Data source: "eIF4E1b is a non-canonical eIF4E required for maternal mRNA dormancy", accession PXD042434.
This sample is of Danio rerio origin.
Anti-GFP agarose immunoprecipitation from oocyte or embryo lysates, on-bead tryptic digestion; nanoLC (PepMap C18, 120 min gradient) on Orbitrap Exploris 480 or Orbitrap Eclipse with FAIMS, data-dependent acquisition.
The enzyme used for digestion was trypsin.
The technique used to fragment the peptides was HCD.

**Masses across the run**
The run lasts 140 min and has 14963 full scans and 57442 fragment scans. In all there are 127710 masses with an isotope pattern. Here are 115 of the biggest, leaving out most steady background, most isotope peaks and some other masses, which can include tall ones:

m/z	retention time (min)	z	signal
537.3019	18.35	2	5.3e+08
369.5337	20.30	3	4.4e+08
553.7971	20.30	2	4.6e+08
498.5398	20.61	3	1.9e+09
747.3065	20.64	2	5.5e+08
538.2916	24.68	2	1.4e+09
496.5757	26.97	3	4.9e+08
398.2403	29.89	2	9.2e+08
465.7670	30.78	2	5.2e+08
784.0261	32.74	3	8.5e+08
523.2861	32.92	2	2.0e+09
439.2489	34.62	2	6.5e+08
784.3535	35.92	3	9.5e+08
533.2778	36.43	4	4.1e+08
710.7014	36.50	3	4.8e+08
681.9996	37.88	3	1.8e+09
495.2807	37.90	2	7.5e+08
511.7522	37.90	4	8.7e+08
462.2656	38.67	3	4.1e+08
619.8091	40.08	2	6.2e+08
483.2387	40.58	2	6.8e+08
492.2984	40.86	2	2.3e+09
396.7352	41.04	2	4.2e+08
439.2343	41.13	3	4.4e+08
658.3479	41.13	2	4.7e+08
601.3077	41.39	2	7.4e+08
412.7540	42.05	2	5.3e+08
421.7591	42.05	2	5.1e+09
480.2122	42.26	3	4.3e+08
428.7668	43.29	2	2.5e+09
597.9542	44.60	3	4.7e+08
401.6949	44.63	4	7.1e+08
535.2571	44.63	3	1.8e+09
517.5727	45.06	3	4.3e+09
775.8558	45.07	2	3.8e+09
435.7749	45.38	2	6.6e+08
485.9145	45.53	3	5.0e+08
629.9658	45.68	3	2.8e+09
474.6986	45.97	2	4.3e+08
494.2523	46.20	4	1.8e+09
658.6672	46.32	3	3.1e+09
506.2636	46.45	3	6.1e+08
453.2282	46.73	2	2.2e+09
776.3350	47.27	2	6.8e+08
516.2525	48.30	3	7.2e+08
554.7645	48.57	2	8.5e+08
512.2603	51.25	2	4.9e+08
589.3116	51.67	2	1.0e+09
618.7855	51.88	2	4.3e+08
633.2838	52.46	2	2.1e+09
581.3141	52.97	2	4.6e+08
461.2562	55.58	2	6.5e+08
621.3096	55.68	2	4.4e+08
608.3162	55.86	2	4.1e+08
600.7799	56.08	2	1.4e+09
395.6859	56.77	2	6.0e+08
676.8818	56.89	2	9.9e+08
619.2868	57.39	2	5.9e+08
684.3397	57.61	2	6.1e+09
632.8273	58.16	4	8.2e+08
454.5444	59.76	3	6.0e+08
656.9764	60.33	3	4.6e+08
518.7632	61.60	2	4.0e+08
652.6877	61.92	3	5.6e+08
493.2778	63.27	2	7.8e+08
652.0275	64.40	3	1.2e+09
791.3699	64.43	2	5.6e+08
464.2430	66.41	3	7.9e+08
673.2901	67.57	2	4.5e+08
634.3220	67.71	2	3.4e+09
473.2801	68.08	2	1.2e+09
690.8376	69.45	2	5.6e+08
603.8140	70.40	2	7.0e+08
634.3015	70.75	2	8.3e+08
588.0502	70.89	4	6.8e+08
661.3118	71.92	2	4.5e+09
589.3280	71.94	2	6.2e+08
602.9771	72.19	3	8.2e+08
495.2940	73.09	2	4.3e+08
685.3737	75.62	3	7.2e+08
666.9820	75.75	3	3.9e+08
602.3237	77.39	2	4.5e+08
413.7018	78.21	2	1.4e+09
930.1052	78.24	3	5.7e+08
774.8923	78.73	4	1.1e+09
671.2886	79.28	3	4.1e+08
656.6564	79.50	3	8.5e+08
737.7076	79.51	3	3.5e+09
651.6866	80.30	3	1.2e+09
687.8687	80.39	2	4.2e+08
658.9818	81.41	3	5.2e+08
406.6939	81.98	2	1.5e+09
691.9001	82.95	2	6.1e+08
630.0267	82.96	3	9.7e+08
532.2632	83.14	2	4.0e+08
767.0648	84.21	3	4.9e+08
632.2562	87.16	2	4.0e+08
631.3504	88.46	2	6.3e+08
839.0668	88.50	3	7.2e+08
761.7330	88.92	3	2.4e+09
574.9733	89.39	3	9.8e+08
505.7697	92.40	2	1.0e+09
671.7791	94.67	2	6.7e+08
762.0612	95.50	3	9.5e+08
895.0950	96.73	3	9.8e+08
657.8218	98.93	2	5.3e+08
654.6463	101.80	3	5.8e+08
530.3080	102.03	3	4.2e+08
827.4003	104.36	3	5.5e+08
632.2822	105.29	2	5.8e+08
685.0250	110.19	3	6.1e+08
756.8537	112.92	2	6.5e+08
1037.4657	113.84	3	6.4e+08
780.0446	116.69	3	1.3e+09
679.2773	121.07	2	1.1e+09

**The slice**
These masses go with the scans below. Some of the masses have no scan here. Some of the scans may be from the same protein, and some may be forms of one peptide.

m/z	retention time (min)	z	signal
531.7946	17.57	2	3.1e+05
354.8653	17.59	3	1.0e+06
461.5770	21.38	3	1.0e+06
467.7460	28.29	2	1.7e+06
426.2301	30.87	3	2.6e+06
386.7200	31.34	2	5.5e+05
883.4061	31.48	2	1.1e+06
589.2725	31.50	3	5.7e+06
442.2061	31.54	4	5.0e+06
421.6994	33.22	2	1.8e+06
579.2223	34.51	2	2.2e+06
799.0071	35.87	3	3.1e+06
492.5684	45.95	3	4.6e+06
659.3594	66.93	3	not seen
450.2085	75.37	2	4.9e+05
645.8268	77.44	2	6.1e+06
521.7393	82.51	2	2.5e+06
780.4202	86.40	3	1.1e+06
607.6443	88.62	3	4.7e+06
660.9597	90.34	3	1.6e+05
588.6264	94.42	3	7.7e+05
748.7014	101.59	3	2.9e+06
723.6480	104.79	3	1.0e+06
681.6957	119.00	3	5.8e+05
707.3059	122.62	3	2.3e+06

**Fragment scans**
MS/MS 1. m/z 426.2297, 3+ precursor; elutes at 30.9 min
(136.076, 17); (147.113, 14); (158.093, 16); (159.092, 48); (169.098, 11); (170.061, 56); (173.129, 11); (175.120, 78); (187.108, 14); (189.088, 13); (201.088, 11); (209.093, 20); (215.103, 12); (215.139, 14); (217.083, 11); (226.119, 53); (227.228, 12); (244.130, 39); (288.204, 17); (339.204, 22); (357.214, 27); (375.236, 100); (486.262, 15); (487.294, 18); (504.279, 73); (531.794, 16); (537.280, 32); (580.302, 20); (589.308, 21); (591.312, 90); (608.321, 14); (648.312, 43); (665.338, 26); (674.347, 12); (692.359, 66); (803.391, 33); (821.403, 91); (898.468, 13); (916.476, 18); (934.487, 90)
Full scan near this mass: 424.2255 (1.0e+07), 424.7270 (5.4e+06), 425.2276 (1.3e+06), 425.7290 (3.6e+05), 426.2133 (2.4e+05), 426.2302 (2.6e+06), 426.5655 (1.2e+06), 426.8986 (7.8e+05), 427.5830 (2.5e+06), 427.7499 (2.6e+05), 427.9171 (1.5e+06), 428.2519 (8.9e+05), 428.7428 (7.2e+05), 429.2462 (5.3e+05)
Fragment matches: {"158.093": "y1-NH3", "175.120": "y1", "187.108": "a2", "189.088": "internal-TS", "215.103": "b2", "217.083": "internal-SE", "244.130": "y4-NH3++", "288.204": "y2", "357.214": "internal-DKL", "375.236": "y3", "504.279": "y4", "531.794": "y9++", "580.302": "y10-H2O++", "589.308": "y10++", "591.312": "y5", "674.347": "y6-H2O", "692.359": "y6", "803.391": "y7-H2O", "821.403": "y7", "916.476": "y8-H2O", "934.487": "y8"}
Ranking:
#1 VDKLETSESLR 99%
Source protein: Clathrin heavy chain (cltca, A0A286YAZ4)

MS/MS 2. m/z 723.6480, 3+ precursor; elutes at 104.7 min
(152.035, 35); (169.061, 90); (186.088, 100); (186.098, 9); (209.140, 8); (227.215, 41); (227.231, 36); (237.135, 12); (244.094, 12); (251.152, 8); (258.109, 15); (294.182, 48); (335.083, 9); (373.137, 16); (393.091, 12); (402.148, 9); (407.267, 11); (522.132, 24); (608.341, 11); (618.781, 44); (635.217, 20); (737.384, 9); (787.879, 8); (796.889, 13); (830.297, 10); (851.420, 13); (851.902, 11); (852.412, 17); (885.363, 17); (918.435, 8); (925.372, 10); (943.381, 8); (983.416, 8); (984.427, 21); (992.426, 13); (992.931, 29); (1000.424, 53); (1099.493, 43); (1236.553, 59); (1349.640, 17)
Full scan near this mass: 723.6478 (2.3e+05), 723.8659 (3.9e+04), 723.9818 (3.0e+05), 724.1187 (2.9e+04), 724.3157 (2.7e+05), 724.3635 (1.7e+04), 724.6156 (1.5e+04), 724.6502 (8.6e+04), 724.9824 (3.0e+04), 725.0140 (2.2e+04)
Fragment matches: {"169.061": "b2-NH3", "186.088": "b2", "209.140": "internal-HV-CO", "237.135": "internal-HV", "244.094": "internal-DQ", "251.152": "internal-IH", "258.109": "internal-QE", "294.182": "y2", "335.083": "b3", "373.137": "internal-DQE", "393.091": "internal-QC[+45.9877]D", "407.267": "y3", "522.132": "internal-C[+45.9877]DQE", "608.341": "y5", "618.781": "y10++", "737.384": "y6", "787.879": "y13-NH3++", "851.420": "y7", "851.902": "y14-NH3++", "983.416": "y16-H2O++", "992.426": "y16++", "992.931": "y16++ iso1", "1000.424": "y8", "1099.493": "y9", "1236.553": "y10", "1349.640": "y11"}
Ranking:
#1 GQC[+45.9877]DQELIHVC[+45.9877]NENSLFK 90%
Source protein: a variant or close relative of Clathrin heavy chain (cltca, A0A286YAZ4)

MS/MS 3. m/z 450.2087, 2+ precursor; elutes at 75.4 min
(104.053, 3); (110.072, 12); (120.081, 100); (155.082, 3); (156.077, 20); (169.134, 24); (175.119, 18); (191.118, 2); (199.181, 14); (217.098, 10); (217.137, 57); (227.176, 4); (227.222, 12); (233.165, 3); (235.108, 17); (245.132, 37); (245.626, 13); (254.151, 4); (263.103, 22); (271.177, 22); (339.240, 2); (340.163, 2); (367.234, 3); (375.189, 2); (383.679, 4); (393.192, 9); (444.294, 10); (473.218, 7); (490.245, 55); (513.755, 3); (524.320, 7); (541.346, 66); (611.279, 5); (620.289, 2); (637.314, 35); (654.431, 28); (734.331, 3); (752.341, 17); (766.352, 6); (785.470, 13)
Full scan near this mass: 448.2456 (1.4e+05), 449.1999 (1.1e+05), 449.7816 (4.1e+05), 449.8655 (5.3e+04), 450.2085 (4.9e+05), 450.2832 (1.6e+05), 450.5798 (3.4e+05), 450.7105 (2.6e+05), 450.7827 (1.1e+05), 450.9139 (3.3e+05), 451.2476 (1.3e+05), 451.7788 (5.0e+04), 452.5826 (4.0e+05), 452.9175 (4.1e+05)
Fragment matches: {"104.053": "Imm-M", "120.081": "Imm-F", "175.119": "y1", "235.108": "a2", "245.626": "y4++", "263.103": "b2", "393.192": "y3", "473.218": "y4-NH3", "490.245": "y4", "620.289": "y5-NH3", "637.314": "y5", "734.331": "y6-H2O", "752.341": "y6"}
Ranking:
#1 FDFPSMR 99%
Source protein: Lactoylglutathione lyase (glo1, Q6P696)
Likely co-fragmented peptide: IMLPGVLR [z=2] - b2 245.132, y4 444.294, y5 541.346, y6 654.431, y7 785.470

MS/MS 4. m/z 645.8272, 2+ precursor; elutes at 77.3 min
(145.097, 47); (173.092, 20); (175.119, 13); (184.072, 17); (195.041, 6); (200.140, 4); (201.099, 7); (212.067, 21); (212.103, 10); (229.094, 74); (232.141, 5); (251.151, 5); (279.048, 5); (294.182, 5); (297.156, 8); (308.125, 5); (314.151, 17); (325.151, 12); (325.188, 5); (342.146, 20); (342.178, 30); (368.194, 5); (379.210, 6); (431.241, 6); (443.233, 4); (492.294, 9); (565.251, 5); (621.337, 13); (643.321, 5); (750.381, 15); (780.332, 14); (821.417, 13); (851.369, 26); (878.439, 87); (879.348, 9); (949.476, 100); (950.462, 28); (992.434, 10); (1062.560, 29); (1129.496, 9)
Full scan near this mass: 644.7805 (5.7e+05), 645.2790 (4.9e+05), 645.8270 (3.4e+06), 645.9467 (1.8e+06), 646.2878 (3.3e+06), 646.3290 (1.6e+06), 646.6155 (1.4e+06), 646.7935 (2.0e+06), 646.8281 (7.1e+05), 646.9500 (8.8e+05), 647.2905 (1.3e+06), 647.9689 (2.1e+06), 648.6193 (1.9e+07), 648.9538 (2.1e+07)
Fragment matches: {"175.119": "y1", "201.099": "a2", "212.067": "b2-NH3", "229.094": "b2", "232.141": "y2", "325.151": "b3-NH3", "342.178": "b3", "379.210": "y3", "492.294": "y4", "621.337": "y5", "750.381": "y6", "821.417": "y7", "878.439": "y8", "949.476": "y9", "1062.560": "y10"}
Ranking:
#1 NNLAGAEELFGR 99%
Source protein: Clathrin heavy chain (cltca, A0A286YAZ4)

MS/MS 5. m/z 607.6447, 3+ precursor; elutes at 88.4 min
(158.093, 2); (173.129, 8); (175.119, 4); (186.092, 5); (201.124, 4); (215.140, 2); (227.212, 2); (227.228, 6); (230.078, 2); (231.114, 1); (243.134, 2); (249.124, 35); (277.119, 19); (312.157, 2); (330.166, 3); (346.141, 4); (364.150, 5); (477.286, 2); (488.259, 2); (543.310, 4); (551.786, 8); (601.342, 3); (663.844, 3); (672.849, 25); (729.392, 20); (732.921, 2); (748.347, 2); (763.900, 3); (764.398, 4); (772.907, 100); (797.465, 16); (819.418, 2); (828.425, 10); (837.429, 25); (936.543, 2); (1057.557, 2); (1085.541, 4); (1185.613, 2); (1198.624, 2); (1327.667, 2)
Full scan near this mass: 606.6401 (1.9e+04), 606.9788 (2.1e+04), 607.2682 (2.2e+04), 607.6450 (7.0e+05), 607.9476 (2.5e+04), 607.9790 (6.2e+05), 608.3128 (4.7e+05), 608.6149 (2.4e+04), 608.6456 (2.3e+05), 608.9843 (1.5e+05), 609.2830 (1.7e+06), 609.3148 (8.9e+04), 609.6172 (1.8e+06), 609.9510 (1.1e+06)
Fragment matches: {"158.093": "y1-NH3", "173.129": "internal-SL-CO", "175.119": "y1", "201.124": "internal-SL", "215.140": "internal-LE-CO", "243.134": "internal-LE", "249.124": "a2", "277.119": "b2", "312.157": "internal-ESL-H2O", "330.166": "internal-ESL", "346.141": "b3-H2O", "364.150": "b3", "477.286": "y8++", "488.259": "y4", "551.786": "y9++", "601.342": "y5", "663.844": "y11-H2O++", "672.849": "y11++", "729.392": "y12++", "763.900": "y13-H2O++", "764.398": "y13-NH3++", "772.907": "y13++", "797.465": "y7", "828.425": "y14-H2O++", "837.429": "y14++", "936.543": "y8-NH3", "1085.541": "y9-NH3", "1198.624": "y10-NH3", "1327.667": "y11-NH3"}
Ranking:
#1 FESLELC[+45.9877]RPVLQQGR 90%
Source protein: Clathrin heavy chain (cltca, A0A286YAZ4)

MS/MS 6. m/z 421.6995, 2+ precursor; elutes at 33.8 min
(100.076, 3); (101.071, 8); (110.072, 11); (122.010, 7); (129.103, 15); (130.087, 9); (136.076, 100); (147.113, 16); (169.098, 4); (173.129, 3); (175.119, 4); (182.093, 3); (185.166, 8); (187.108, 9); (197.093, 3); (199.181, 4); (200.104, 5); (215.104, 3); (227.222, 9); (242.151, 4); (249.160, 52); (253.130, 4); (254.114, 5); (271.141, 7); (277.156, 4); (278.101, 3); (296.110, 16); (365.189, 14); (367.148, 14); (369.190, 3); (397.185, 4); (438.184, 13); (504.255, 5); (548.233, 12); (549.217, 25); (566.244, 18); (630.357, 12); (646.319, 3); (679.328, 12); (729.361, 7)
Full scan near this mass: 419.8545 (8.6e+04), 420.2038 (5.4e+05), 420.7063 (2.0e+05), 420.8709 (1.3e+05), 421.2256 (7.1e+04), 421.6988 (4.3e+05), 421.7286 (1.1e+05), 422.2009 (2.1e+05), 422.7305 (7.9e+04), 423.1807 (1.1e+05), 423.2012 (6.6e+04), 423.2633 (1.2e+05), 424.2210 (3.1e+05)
Fragment matches: {"101.071": "Imm-Q", "129.103": "y1-H2O", "130.087": "y1-NH3", "136.076": "Imm-Y", "147.113": "y1", "200.104": "internal-QA", "242.151": "internal-IQ", "249.160": "a2", "271.141": "internal-QAA", "277.156": "b2", "278.101": "y2-H2O", "296.110": "y2", "367.148": "y3", "438.184": "y4", "549.217": "y5-NH3", "566.244": "y5", "679.328": "y6"}
Ranking:
#1 YIQAAC[+45.9877]K 90%
Source protein: Clathrin heavy chain (cltca, A0A286YAZ4)

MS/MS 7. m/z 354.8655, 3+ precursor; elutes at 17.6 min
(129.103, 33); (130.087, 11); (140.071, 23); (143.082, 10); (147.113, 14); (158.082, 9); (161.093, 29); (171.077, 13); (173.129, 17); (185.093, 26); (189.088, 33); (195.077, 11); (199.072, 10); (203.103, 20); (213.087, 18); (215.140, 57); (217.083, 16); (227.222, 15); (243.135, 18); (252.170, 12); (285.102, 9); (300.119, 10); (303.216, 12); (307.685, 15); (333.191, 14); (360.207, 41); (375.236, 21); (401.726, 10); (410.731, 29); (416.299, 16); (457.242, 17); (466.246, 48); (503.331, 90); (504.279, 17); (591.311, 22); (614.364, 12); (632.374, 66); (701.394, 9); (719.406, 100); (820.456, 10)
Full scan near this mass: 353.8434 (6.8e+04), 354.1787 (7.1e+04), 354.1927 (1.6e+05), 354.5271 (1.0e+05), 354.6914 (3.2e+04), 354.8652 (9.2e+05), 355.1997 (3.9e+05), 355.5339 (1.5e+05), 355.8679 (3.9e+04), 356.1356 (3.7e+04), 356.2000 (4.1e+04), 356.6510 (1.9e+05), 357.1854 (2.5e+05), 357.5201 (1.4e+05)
Fragment matches: {"129.103": "y1-H2O", "130.087": "y1-NH3", "147.113": "y1", "161.093": "internal-TS-CO", "171.077": "internal-TS-H2O", "189.088": "internal-TS", "199.072": "internal-SE-H2O", "215.140": "a2", "217.083": "internal-SE", "243.135": "b2", "252.170": "y4++", "303.216": "y2", "307.685": "y5-H2O++", "360.207": "y6++", "401.726": "y7-H2O++", "410.731": "y7++", "416.299": "y3", "466.246": "y8-H2O++", "503.331": "y4", "614.364": "y5-H2O", "632.374": "y5", "701.394": "y6-H2O", "719.406": "y6", "820.456": "y7"}
Ranking:
#1 LETSESLRK 99%
Source protein: Clathrin heavy chain (cltca, A0A286YAZ4)

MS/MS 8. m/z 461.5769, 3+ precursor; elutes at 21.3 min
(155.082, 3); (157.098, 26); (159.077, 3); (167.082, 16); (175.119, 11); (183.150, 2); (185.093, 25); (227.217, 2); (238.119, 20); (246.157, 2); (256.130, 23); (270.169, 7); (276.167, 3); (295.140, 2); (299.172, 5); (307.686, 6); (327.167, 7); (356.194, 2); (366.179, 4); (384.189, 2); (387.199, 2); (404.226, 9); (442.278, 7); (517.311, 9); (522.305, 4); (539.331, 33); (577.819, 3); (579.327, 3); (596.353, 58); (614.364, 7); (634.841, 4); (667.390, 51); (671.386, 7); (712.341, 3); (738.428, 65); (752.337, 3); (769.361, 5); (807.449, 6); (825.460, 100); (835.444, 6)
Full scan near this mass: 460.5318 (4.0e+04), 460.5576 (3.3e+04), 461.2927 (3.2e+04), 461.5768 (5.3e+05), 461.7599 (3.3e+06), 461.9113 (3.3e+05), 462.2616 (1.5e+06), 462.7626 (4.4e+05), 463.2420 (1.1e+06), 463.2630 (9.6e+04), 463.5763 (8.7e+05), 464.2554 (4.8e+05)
Fragment matches: {"175.119": "y1", "276.167": "y2", "299.172": "y5-NH3++", "307.686": "y5++", "387.199": "y3-NH3", "404.226": "y3", "517.311": "y4", "577.819": "y10++", "596.353": "y5-H2O", "614.364": "y5", "634.841": "y11++", "671.386": "y6", "712.341": "b6", "752.337": "b7-NH3", "769.361": "b7"}
Ranking:
#1 NNRPTEGPLQTR 99%
Source protein: a variant or close relative of Clathrin heavy chain (cltca, A0A286YAZ4)

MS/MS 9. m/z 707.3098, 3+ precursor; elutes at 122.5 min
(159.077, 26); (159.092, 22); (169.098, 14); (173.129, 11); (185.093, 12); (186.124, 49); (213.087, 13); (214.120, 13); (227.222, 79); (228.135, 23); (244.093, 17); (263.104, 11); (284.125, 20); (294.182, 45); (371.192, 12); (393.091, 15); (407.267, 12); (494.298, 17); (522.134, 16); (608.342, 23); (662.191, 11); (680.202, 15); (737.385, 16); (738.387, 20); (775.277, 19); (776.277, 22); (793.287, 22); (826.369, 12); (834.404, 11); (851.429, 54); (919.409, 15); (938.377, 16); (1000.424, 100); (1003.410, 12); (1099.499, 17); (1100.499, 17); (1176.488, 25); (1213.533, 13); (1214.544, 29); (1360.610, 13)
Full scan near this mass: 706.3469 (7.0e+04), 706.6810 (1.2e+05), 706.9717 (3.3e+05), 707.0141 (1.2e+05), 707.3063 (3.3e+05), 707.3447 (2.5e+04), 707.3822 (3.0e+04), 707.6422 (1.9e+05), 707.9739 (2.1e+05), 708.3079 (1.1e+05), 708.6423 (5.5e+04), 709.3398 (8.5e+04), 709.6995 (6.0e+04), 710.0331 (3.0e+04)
Fragment matches: {"159.077": "b2", "186.124": "internal-NV-CO", "214.120": "internal-NV", "228.135": "internal-IN", "244.093": "internal-DQ", "294.182": "y2", "371.192": "internal-QEL", "393.091": "internal-C[+45.9877]DQ", "407.267": "y3", "494.298": "y4", "522.134": "internal-C[+45.9877]DQE", "608.342": "y5", "662.191": "b6-H2O", "680.202": "b6", "737.385": "y6", "738.387": "y6 iso1", "775.277": "b7-H2O", "776.277": "b7-H2O iso1", "793.287": "b7", "834.404": "y7-NH3", "851.429": "y7", "1000.424": "y8", "1099.499": "y9", "1100.499": "y9 iso1", "1213.533": "y10", "1214.544": "y10 iso1"}
Ranking:
#1 GTC[+45.9877]DQELINVC[+45.9877]NENSLFK selected as M+1 90%
Source protein: Clathrin heavy chain (cltca, A0A286YAZ4)

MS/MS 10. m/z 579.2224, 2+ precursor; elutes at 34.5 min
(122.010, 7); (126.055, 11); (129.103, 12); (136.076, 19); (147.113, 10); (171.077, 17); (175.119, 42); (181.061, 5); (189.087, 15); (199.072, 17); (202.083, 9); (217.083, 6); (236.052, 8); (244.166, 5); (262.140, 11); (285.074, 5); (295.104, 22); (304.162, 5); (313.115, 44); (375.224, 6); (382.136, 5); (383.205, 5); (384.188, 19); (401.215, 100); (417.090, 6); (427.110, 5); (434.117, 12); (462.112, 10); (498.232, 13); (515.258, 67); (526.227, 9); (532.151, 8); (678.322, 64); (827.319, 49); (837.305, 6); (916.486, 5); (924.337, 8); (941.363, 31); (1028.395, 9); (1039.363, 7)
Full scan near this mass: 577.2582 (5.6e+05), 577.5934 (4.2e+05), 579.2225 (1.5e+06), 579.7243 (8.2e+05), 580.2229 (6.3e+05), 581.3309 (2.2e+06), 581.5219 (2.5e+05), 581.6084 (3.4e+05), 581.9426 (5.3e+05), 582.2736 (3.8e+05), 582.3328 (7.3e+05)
Fragment matches: {"136.076": "Imm-Y", "175.119": "y1", "189.087": "a2", "199.072": "b2-H2O", "202.083": "internal-SN", "217.083": "b2", "304.162": "y2", "313.115": "b3-H2O", "383.205": "y3-H2O", "384.188": "y3-NH3", "401.215": "y3", "427.110": "internal-NC[+45.9877]Y", "462.112": "b4-H2O", "498.232": "y4-NH3", "515.258": "y4", "678.322": "y5", "827.319": "y6", "924.337": "y7-NH3", "941.363": "y7", "1028.395": "y8"}
Ranking:
#1 ESNC[+45.9877]YNPER 90%
Source protein: Clathrin heavy chain (cltca, A0A286YAZ4)

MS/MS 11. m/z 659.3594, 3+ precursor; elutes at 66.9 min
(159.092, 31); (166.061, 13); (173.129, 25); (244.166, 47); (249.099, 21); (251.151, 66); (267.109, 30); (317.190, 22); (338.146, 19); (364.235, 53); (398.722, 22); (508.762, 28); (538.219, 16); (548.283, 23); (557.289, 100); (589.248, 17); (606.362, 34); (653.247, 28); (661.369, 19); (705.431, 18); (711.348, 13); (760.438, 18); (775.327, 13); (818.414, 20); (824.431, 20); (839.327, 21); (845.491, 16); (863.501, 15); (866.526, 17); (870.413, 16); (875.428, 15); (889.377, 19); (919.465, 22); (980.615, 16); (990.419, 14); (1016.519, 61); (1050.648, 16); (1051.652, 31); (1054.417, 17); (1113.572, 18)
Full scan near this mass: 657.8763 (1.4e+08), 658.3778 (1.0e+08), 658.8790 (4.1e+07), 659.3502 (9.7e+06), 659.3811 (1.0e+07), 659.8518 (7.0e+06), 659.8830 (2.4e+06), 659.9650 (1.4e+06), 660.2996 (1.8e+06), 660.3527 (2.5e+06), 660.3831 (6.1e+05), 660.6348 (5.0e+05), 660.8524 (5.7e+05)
Fragment matches: {"244.166": "y2", "251.151": "b2", "364.235": "b3", "508.762": "y9++", "548.283": "y10-H2O++", "557.289": "y10++", "606.362": "b5", "705.431": "b6", "818.414": "y7", "845.491": "b8-H2O", "863.501": "b8", "919.465": "y8", "1016.519": "y9", "1113.572": "y10"}
Ranking:
#1 LHIIEVGTPPTGNQQFPK 99%
Source protein: Clathrin heavy chain (cltca, A0A286YAZ4)

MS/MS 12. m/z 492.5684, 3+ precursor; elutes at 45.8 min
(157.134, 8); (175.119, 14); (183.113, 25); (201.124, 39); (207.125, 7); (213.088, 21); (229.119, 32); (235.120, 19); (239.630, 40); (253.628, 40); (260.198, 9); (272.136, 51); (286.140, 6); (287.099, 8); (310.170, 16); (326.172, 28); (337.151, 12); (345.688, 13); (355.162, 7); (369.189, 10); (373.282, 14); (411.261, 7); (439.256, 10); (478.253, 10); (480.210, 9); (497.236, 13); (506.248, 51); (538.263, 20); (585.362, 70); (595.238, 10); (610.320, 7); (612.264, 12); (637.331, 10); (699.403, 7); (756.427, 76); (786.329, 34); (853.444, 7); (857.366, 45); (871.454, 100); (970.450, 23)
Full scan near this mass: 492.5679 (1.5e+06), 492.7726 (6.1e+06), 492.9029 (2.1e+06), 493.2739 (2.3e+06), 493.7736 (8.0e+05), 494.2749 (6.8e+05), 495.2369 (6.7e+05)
Fragment matches: {"175.119": "y1", "253.628": "b4++", "272.136": "b2", "310.170": "b5++", "345.688": "b6++", "369.189": "b3", "478.253": "a4", "506.248": "b4", "538.263": "y4", "637.331": "y5", "786.329": "y6", "857.366": "y7", "970.450": "y8"}
Ranking:
#1 RDPHLAC[+45.9877]VAYER 90%
Source protein: Clathrin heavy chain (cltca, A0A286YAZ4)

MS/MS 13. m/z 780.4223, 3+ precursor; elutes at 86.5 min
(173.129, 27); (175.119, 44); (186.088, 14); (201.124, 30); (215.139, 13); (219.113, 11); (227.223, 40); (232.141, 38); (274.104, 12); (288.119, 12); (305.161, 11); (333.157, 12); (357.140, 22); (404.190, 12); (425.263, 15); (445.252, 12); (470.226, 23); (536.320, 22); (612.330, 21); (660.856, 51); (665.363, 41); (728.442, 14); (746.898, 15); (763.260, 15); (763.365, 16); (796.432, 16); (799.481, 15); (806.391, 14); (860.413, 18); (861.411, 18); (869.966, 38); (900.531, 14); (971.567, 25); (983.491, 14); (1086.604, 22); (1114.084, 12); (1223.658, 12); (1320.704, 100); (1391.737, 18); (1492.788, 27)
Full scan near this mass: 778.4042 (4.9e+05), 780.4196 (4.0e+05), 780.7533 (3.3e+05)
Fragment matches: {"173.129": "a2", "175.119": "y1", "201.124": "b2", "215.139": "internal-TI", "274.104": "internal-SGE", "288.119": "internal-GET", "445.252": "y4", "470.226": "b5-H2O", "612.330": "y12++", "660.856": "y13++", "728.442": "y7", "746.898": "y15++", "796.432": "y16++", "799.481": "y8", "869.966": "y17++", "900.531": "y9", "971.567": "y10", "1223.658": "y12", "1320.704": "y13", "1391.737": "y14", "1492.788": "y15"}
Ranking:
#1 ISGETIFVTAPHDATAGIIGVNR 99%
Source protein: Clathrin heavy chain (cltca, A0A286YAZ4)

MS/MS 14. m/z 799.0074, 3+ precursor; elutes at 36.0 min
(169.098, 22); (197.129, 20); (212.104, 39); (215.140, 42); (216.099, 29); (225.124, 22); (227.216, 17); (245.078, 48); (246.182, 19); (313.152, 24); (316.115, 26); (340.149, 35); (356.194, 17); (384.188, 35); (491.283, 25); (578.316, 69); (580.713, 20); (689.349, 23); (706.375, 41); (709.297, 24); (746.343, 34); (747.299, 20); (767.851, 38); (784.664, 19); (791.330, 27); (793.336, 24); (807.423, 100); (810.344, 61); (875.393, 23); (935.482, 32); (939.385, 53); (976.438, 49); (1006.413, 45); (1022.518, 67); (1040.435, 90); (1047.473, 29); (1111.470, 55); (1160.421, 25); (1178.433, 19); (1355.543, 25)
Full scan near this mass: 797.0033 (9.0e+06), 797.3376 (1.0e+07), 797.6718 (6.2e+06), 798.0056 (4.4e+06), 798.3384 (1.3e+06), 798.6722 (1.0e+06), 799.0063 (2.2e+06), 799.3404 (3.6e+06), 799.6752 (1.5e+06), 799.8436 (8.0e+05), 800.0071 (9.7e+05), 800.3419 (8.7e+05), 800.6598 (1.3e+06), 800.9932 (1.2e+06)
Fragment matches: nothing assigned
Ranking: none found

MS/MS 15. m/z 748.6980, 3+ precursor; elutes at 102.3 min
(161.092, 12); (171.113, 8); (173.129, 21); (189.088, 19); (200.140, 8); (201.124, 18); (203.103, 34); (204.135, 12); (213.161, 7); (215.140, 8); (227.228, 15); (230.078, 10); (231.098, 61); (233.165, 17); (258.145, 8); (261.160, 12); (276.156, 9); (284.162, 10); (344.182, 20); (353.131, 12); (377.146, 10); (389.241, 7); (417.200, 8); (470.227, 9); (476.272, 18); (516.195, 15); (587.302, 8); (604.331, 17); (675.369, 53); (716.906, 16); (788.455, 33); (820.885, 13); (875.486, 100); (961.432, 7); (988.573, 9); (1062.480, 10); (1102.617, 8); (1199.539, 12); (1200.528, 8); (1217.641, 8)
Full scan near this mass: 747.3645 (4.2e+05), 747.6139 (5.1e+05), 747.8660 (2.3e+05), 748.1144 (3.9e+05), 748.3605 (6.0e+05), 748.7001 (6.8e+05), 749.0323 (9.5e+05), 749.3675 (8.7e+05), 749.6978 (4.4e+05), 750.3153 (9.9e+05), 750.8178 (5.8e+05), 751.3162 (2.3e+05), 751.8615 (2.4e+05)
Fragment matches: {"161.092": "a2", "173.129": "internal-SI-CO", "189.088": "b2", "201.124": "internal-SI", "230.078": "internal-DN", "258.145": "y2-H2O", "276.156": "y2", "284.162": "b3-H2O", "377.146": "internal-DNF", "389.241": "y3", "417.200": "b4", "470.227": "b5-H2O", "476.272": "y4", "587.302": "y5-NH3", "604.331": "y5", "675.369": "y6", "788.455": "y7", "875.486": "y8", "988.573": "y9", "1102.617": "y10", "1217.641": "y11"}
Ranking:
#1 TSIDAYDNFDNISLAQSLEK 99%
Source protein: a variant or close relative of Clathrin heavy chain (cltca, A0A286YAZ4)

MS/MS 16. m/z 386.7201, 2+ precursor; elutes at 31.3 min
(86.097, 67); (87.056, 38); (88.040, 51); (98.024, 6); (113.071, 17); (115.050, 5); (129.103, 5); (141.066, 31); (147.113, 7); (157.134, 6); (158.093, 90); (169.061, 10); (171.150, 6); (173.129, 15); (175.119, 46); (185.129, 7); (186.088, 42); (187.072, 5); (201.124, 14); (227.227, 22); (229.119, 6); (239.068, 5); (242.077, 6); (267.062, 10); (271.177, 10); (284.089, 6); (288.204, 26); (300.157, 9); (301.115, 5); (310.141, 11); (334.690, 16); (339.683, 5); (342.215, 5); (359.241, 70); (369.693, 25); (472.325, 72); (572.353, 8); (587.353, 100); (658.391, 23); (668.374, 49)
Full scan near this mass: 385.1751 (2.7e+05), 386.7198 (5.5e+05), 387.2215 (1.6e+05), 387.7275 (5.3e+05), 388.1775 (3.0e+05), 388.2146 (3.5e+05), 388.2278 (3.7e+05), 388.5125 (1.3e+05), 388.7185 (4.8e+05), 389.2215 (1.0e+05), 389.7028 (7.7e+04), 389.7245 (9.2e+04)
Fragment matches: {"86.097": "Imm-L/I", "87.056": "a1", "88.040": "Imm-D", "157.134": "internal-LA-CO", "158.093": "a2", "169.061": "b2-NH3", "175.119": "y1", "185.129": "internal-LA", "186.088": "b2", "187.072": "internal-AD", "201.124": "internal-DL-CO", "229.119": "internal-DL", "271.177": "y2-NH3", "284.089": "b3-NH3", "288.204": "y2", "300.157": "internal-ADL", "301.115": "b3", "342.215": "y3-NH3", "359.241": "y3", "472.325": "y4", "587.353": "y5", "658.391": "y6"}
Ranking:
#1 NADLALR 70%
#2 NADIALR 30%
I/L variants: identical fragment masses.
Source protein: a variant or close relative of Clathrin heavy chain (cltca, A0A286YAZ4)

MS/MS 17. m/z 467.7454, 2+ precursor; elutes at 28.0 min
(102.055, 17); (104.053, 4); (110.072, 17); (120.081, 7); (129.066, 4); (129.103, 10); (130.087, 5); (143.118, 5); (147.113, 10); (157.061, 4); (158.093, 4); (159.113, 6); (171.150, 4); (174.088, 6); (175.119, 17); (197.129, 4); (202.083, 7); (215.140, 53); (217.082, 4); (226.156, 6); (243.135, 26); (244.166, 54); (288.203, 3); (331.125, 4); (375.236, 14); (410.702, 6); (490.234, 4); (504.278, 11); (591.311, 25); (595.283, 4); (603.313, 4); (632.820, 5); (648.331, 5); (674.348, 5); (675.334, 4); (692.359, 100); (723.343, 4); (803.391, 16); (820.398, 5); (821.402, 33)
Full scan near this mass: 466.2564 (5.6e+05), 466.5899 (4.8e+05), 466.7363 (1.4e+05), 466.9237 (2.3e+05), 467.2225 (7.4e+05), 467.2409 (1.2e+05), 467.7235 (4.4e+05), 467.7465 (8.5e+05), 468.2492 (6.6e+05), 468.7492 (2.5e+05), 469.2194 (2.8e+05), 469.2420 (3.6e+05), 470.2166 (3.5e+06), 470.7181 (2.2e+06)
Against scan 7, this peptide measures about 128.10 Da lighter. Recurring here: scan 7's b2. Shifted by that mass: that scan's y2 to 175.119 (y1 here), y3 to 288.203 (y2 here), y4 to 375.236 (y3 here), y5 to 504.278 (y4 here), y6 to 591.311 (y5 here).
Fragment matches: {"102.055": "Imm-E", "158.093": "y1-NH3", "175.119": "y1", "215.140": "a2", "217.082": "internal-SE", "243.135": "b2", "288.203": "y2", "375.236": "y3", "504.278": "y4", "591.311": "y5", "674.348": "y6-H2O", "675.334": "y6-NH3", "692.359": "y6", "803.391": "y7-H2O", "821.402": "y7"}
Ranking:
#1 LETSESLR 99%
Source protein: Clathrin heavy chain (cltca, A0A286YAZ4)

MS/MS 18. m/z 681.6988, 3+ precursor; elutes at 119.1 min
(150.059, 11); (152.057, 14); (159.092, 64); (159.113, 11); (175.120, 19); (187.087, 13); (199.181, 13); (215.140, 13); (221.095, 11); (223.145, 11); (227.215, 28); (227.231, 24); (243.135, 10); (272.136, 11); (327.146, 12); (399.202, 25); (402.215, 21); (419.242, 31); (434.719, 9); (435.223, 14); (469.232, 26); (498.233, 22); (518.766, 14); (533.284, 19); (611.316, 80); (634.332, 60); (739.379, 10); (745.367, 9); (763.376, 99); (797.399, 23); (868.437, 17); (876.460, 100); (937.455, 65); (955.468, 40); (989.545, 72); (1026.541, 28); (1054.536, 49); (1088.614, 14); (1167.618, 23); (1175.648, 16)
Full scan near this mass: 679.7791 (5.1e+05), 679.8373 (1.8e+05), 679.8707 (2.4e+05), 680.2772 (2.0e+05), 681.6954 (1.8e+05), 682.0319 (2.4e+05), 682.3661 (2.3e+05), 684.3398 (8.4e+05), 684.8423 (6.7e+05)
Fragment matches: {"159.092": "Imm-W", "175.120": "y1", "215.140": "internal-EL-CO", "243.135": "internal-EL", "272.136": "b2", "399.202": "b6++", "402.215": "y3-NH3", "419.242": "y3", "434.719": "b7++", "469.232": "b8-H2O++", "498.233": "b4", "518.766": "b9-H2O++", "533.284": "y4", "611.316": "b5", "634.332": "y5", "745.367": "y6-H2O", "763.376": "y6", "797.399": "b6", "868.437": "b7", "876.460": "y7", "937.455": "b8-H2O", "955.468": "b8", "989.545": "y8", "1026.541": "a9", "1054.536": "b9", "1088.614": "y9", "1167.618": "b10", "1175.648": "y10"}
Ranking:
#1 RDPELWASVLLETNPFR 90%
Source protein: Clathrin heavy chain (cltca, A0A286YAZ4)

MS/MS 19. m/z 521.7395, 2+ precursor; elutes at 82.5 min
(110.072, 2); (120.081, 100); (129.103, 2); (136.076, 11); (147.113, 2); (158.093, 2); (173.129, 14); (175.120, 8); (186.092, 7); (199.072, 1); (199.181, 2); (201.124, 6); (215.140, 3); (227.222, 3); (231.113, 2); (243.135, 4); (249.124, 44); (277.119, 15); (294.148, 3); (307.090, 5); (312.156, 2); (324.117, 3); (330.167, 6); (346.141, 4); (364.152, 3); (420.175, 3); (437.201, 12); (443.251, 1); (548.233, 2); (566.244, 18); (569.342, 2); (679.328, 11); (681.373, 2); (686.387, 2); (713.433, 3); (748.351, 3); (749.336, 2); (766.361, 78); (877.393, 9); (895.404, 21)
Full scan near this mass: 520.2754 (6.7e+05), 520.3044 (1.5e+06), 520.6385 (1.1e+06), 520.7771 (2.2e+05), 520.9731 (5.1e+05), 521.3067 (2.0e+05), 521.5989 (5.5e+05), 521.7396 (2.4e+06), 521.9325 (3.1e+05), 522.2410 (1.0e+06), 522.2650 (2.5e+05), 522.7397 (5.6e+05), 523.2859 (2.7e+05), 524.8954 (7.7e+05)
Against scan 5, the neutral mass is about 778.45 Da lighter. Recurring here: that scan's b2, b3 and y1.
Fragment matches: {"120.081": "Imm-F", "158.093": "y1-NH3", "173.129": "internal-SL-CO", "175.120": "y1", "201.124": "internal-SL", "215.140": "internal-LE-CO", "243.135": "internal-LE", "249.124": "a2", "277.119": "b2", "307.090": "y2-NH3", "312.156": "internal-ESL-H2O", "324.117": "y2", "330.167": "internal-ESL", "346.141": "b3-H2O", "364.152": "b3", "420.175": "y3-NH3", "437.201": "y3", "443.251": "internal-SLEL", "548.233": "y4-H2O", "566.244": "y4", "679.328": "y5", "748.351": "y6-H2O", "749.336": "y6-NH3", "766.361": "y6", "877.393": "y7-H2O", "895.404": "y7"}
Ranking:
#1 FESLELC[+45.9877]R 90%
Source protein: Clathrin heavy chain (cltca, A0A286YAZ4)

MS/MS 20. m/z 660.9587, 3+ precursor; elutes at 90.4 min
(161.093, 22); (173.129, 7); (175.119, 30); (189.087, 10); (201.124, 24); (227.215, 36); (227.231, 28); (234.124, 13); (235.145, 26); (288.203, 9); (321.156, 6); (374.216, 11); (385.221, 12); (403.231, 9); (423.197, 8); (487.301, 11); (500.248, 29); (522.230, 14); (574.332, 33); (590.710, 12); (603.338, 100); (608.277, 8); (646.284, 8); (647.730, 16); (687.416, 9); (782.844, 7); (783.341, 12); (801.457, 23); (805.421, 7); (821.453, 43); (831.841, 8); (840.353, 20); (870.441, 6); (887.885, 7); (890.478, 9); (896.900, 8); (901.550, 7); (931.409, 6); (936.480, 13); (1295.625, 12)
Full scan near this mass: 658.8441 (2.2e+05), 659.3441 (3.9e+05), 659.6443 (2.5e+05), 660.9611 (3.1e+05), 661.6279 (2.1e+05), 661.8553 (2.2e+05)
Fragment matches: {"161.093": "a2", "175.119": "y1", "189.087": "b2", "374.216": "y3", "487.301": "y4", "574.332": "y5", "608.277": "y10++", "687.416": "y6", "782.844": "y13++", "783.341": "y13++ iso1", "801.457": "y7", "831.841": "y14-NH3++", "840.353": "y14++", "887.885": "y15-H2O++", "896.900": "y15++", "931.409": "y16-H2O++"}
Ranking:
#1 TSIDAYDNFDNISLAQR + a calcium ion in place of two protons (+37.947 Da) (site open) 90%
Source protein: Clathrin heavy chain (cltca, A0A286YAZ4)

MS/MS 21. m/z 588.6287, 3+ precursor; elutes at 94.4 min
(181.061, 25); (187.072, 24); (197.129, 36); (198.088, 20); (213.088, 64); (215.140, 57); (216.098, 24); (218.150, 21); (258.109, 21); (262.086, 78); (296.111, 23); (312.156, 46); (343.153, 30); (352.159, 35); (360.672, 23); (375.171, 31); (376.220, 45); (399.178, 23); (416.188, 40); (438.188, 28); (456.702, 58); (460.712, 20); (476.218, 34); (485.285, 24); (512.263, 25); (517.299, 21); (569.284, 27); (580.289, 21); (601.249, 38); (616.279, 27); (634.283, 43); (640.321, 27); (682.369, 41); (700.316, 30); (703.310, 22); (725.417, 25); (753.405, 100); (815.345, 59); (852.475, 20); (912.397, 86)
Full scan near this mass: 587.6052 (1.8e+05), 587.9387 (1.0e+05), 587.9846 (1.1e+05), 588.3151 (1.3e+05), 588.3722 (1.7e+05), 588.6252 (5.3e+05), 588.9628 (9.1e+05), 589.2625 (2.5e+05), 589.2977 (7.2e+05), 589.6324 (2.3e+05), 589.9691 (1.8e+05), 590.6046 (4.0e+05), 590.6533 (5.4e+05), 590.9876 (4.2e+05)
Fragment matches: {"296.111": "y2", "312.156": "internal-VPD", "399.178": "b4", "438.188": "y4", "456.702": "y8++", "512.263": "b5", "569.284": "b6", "601.249": "y5", "682.369": "b7", "700.316": "y6", "753.405": "b8", "815.345": "y7", "852.475": "b9", "912.397": "y8"}
Ranking:
#1 GFGHIGIAVPDVYAAC[+45.9877]K 90%
Source protein: Lactoylglutathione lyase (glo1, Q6P696)

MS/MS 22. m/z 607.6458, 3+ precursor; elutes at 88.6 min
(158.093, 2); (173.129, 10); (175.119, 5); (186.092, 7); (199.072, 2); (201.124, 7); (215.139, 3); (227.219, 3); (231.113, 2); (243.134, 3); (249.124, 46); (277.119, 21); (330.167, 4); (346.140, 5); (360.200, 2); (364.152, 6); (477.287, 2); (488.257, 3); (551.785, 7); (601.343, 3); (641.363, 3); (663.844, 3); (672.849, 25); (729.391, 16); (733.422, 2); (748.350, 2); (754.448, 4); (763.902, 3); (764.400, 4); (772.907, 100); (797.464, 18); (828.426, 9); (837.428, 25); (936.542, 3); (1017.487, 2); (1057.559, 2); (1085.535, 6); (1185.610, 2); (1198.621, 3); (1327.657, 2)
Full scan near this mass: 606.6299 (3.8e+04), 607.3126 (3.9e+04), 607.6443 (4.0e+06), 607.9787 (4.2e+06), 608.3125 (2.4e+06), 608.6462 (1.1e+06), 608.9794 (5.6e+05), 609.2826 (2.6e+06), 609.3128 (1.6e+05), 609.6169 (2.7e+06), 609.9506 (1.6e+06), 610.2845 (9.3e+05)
The same precursor as scan 5 and at about the same time. The peaks in common include scan 5's y5, y7, y8++, y9++, y11++, y12++, y13++ and y14++.
Fragment matches: {"158.093": "y1-NH3", "173.129": "internal-SL-CO", "175.119": "y1", "201.124": "internal-SL", "215.139": "internal-LE-CO", "243.134": "internal-LE", "249.124": "a2", "277.119": "b2", "330.167": "internal-ESL", "346.140": "b3-H2O", "360.200": "y3", "364.152": "b3", "477.287": "y8++", "488.257": "y4", "551.785": "y9++", "601.343": "y5", "663.844": "y11-H2O++", "672.849": "y11++", "729.391": "y12++", "763.902": "y13-H2O++", "764.400": "y13-NH3++", "772.907": "y13++", "797.464": "y7", "828.426": "y14-H2O++", "837.428": "y14++", "936.542": "y8-NH3", "1085.535": "y9-NH3", "1198.621": "y10-NH3", "1327.657": "y11-NH3"}
Ranking:
#1 FESLELC[+45.9877]RPVLQQGR 90%
Source protein: Clathrin heavy chain (cltca, A0A286YAZ4)

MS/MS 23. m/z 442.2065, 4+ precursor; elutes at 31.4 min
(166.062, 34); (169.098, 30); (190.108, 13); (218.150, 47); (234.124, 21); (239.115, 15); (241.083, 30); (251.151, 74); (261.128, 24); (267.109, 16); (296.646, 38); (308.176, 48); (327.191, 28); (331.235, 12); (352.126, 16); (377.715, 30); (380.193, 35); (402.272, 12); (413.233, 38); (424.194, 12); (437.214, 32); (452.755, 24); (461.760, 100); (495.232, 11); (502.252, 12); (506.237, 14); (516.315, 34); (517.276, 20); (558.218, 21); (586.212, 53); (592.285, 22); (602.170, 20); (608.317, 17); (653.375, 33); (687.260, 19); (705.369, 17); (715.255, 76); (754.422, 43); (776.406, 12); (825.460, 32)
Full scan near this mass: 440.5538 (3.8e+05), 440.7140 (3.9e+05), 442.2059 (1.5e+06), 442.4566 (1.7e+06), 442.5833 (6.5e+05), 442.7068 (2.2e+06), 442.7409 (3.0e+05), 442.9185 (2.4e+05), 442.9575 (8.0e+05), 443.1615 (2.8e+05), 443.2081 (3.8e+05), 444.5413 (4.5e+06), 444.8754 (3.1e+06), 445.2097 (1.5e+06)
Fragment matches: {"169.098": "internal-PA", "218.150": "y2", "239.115": "internal-TH", "251.151": "b2", "267.109": "internal-HE", "308.176": "y9+++", "327.191": "y6++", "331.235": "y3", "377.715": "y7++", "380.193": "b3", "402.272": "y4", "413.233": "y8++", "424.194": "internal-ATHN", "437.214": "b4", "452.755": "y9-H2O++", "461.760": "y9++", "516.315": "y5", "517.276": "y10-H2O++", "558.218": "a5", "586.212": "b5", "592.285": "internal-PATHNA", "653.375": "y6", "687.260": "a6", "715.255": "b6", "754.422": "y7", "825.460": "y8"}
Ranking:
#1 IHEGC[+45.9877]EEPATHNALAK 90%
Source protein: Clathrin heavy chain (cltca, A0A286YAZ4)

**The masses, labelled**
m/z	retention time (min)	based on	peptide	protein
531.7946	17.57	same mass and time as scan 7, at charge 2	LETSESLRK	cltca
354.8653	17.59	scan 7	LETSESLRK	cltca
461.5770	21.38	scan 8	NNRPTEGPLQTR	a variant or close relative of cltca
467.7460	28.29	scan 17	LETSESLR	cltca
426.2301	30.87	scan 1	VDKLETSESLR	cltca
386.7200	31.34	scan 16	NADLALR (I or L uncertain)	a variant or close relative of cltca
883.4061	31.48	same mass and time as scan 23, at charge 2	IHEGC[+45.9877]EEPATHNALAK	cltca
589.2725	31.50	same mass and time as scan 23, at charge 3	IHEGC[+45.9877]EEPATHNALAK	cltca
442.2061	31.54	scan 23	IHEGC[+45.9877]EEPATHNALAK	cltca
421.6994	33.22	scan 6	YIQAAC[+45.9877]K	cltca
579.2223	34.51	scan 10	ESNC[+45.9877]YNPER	cltca
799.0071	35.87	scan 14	unassigned	-
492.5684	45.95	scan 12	RDPHLAC[+45.9877]VAYER	cltca
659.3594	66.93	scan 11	LHIIEVGTPPTGNQQFPK	cltca
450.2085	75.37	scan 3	FDFPSMR	glo1
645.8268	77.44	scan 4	NNLAGAEELFGR	cltca
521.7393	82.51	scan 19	FESLELC[+45.9877]R	cltca
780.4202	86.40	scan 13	ISGETIFVTAPHDATAGIIGVNR	cltca
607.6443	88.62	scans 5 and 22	FESLELC[+45.9877]RPVLQQGR	cltca
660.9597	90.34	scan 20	TSIDAYDNFDNISLAQR with a calcium ion in place of two protons (+37.947 Da) (unlocalised)	cltca
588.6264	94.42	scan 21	GFGHIGIAVPDVYAAC[+45.9877]K	glo1
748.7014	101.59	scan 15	TSIDAYDNFDNISLAQSLEK	a variant or close relative of cltca
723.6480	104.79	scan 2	GQC[+45.9877]DQELIHVC[+45.9877]NENSLFK	a variant or close relative of cltca
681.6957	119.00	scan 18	RDPELWASVLLETNPFR	cltca
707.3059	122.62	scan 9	GTC[+45.9877]DQELINVC[+45.9877]NENSLFK selected as M+1	cltca

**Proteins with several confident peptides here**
- Scans 1, 2, 4, 5, 6, 7, 8, 9, 10, 11, 12, 13, 15, 16, 17, 18, 19, 20, 22 and 23: 19 peptides of Clathrin heavy chain (cltca, A0A286YAZ4) or of its close relatives.
- Scans 3 and 21: 2 peptides of Lactoylglutathione lyase (glo1, Q6P696). These scans cover residues 56-62 and 119-135 of its 180 residues.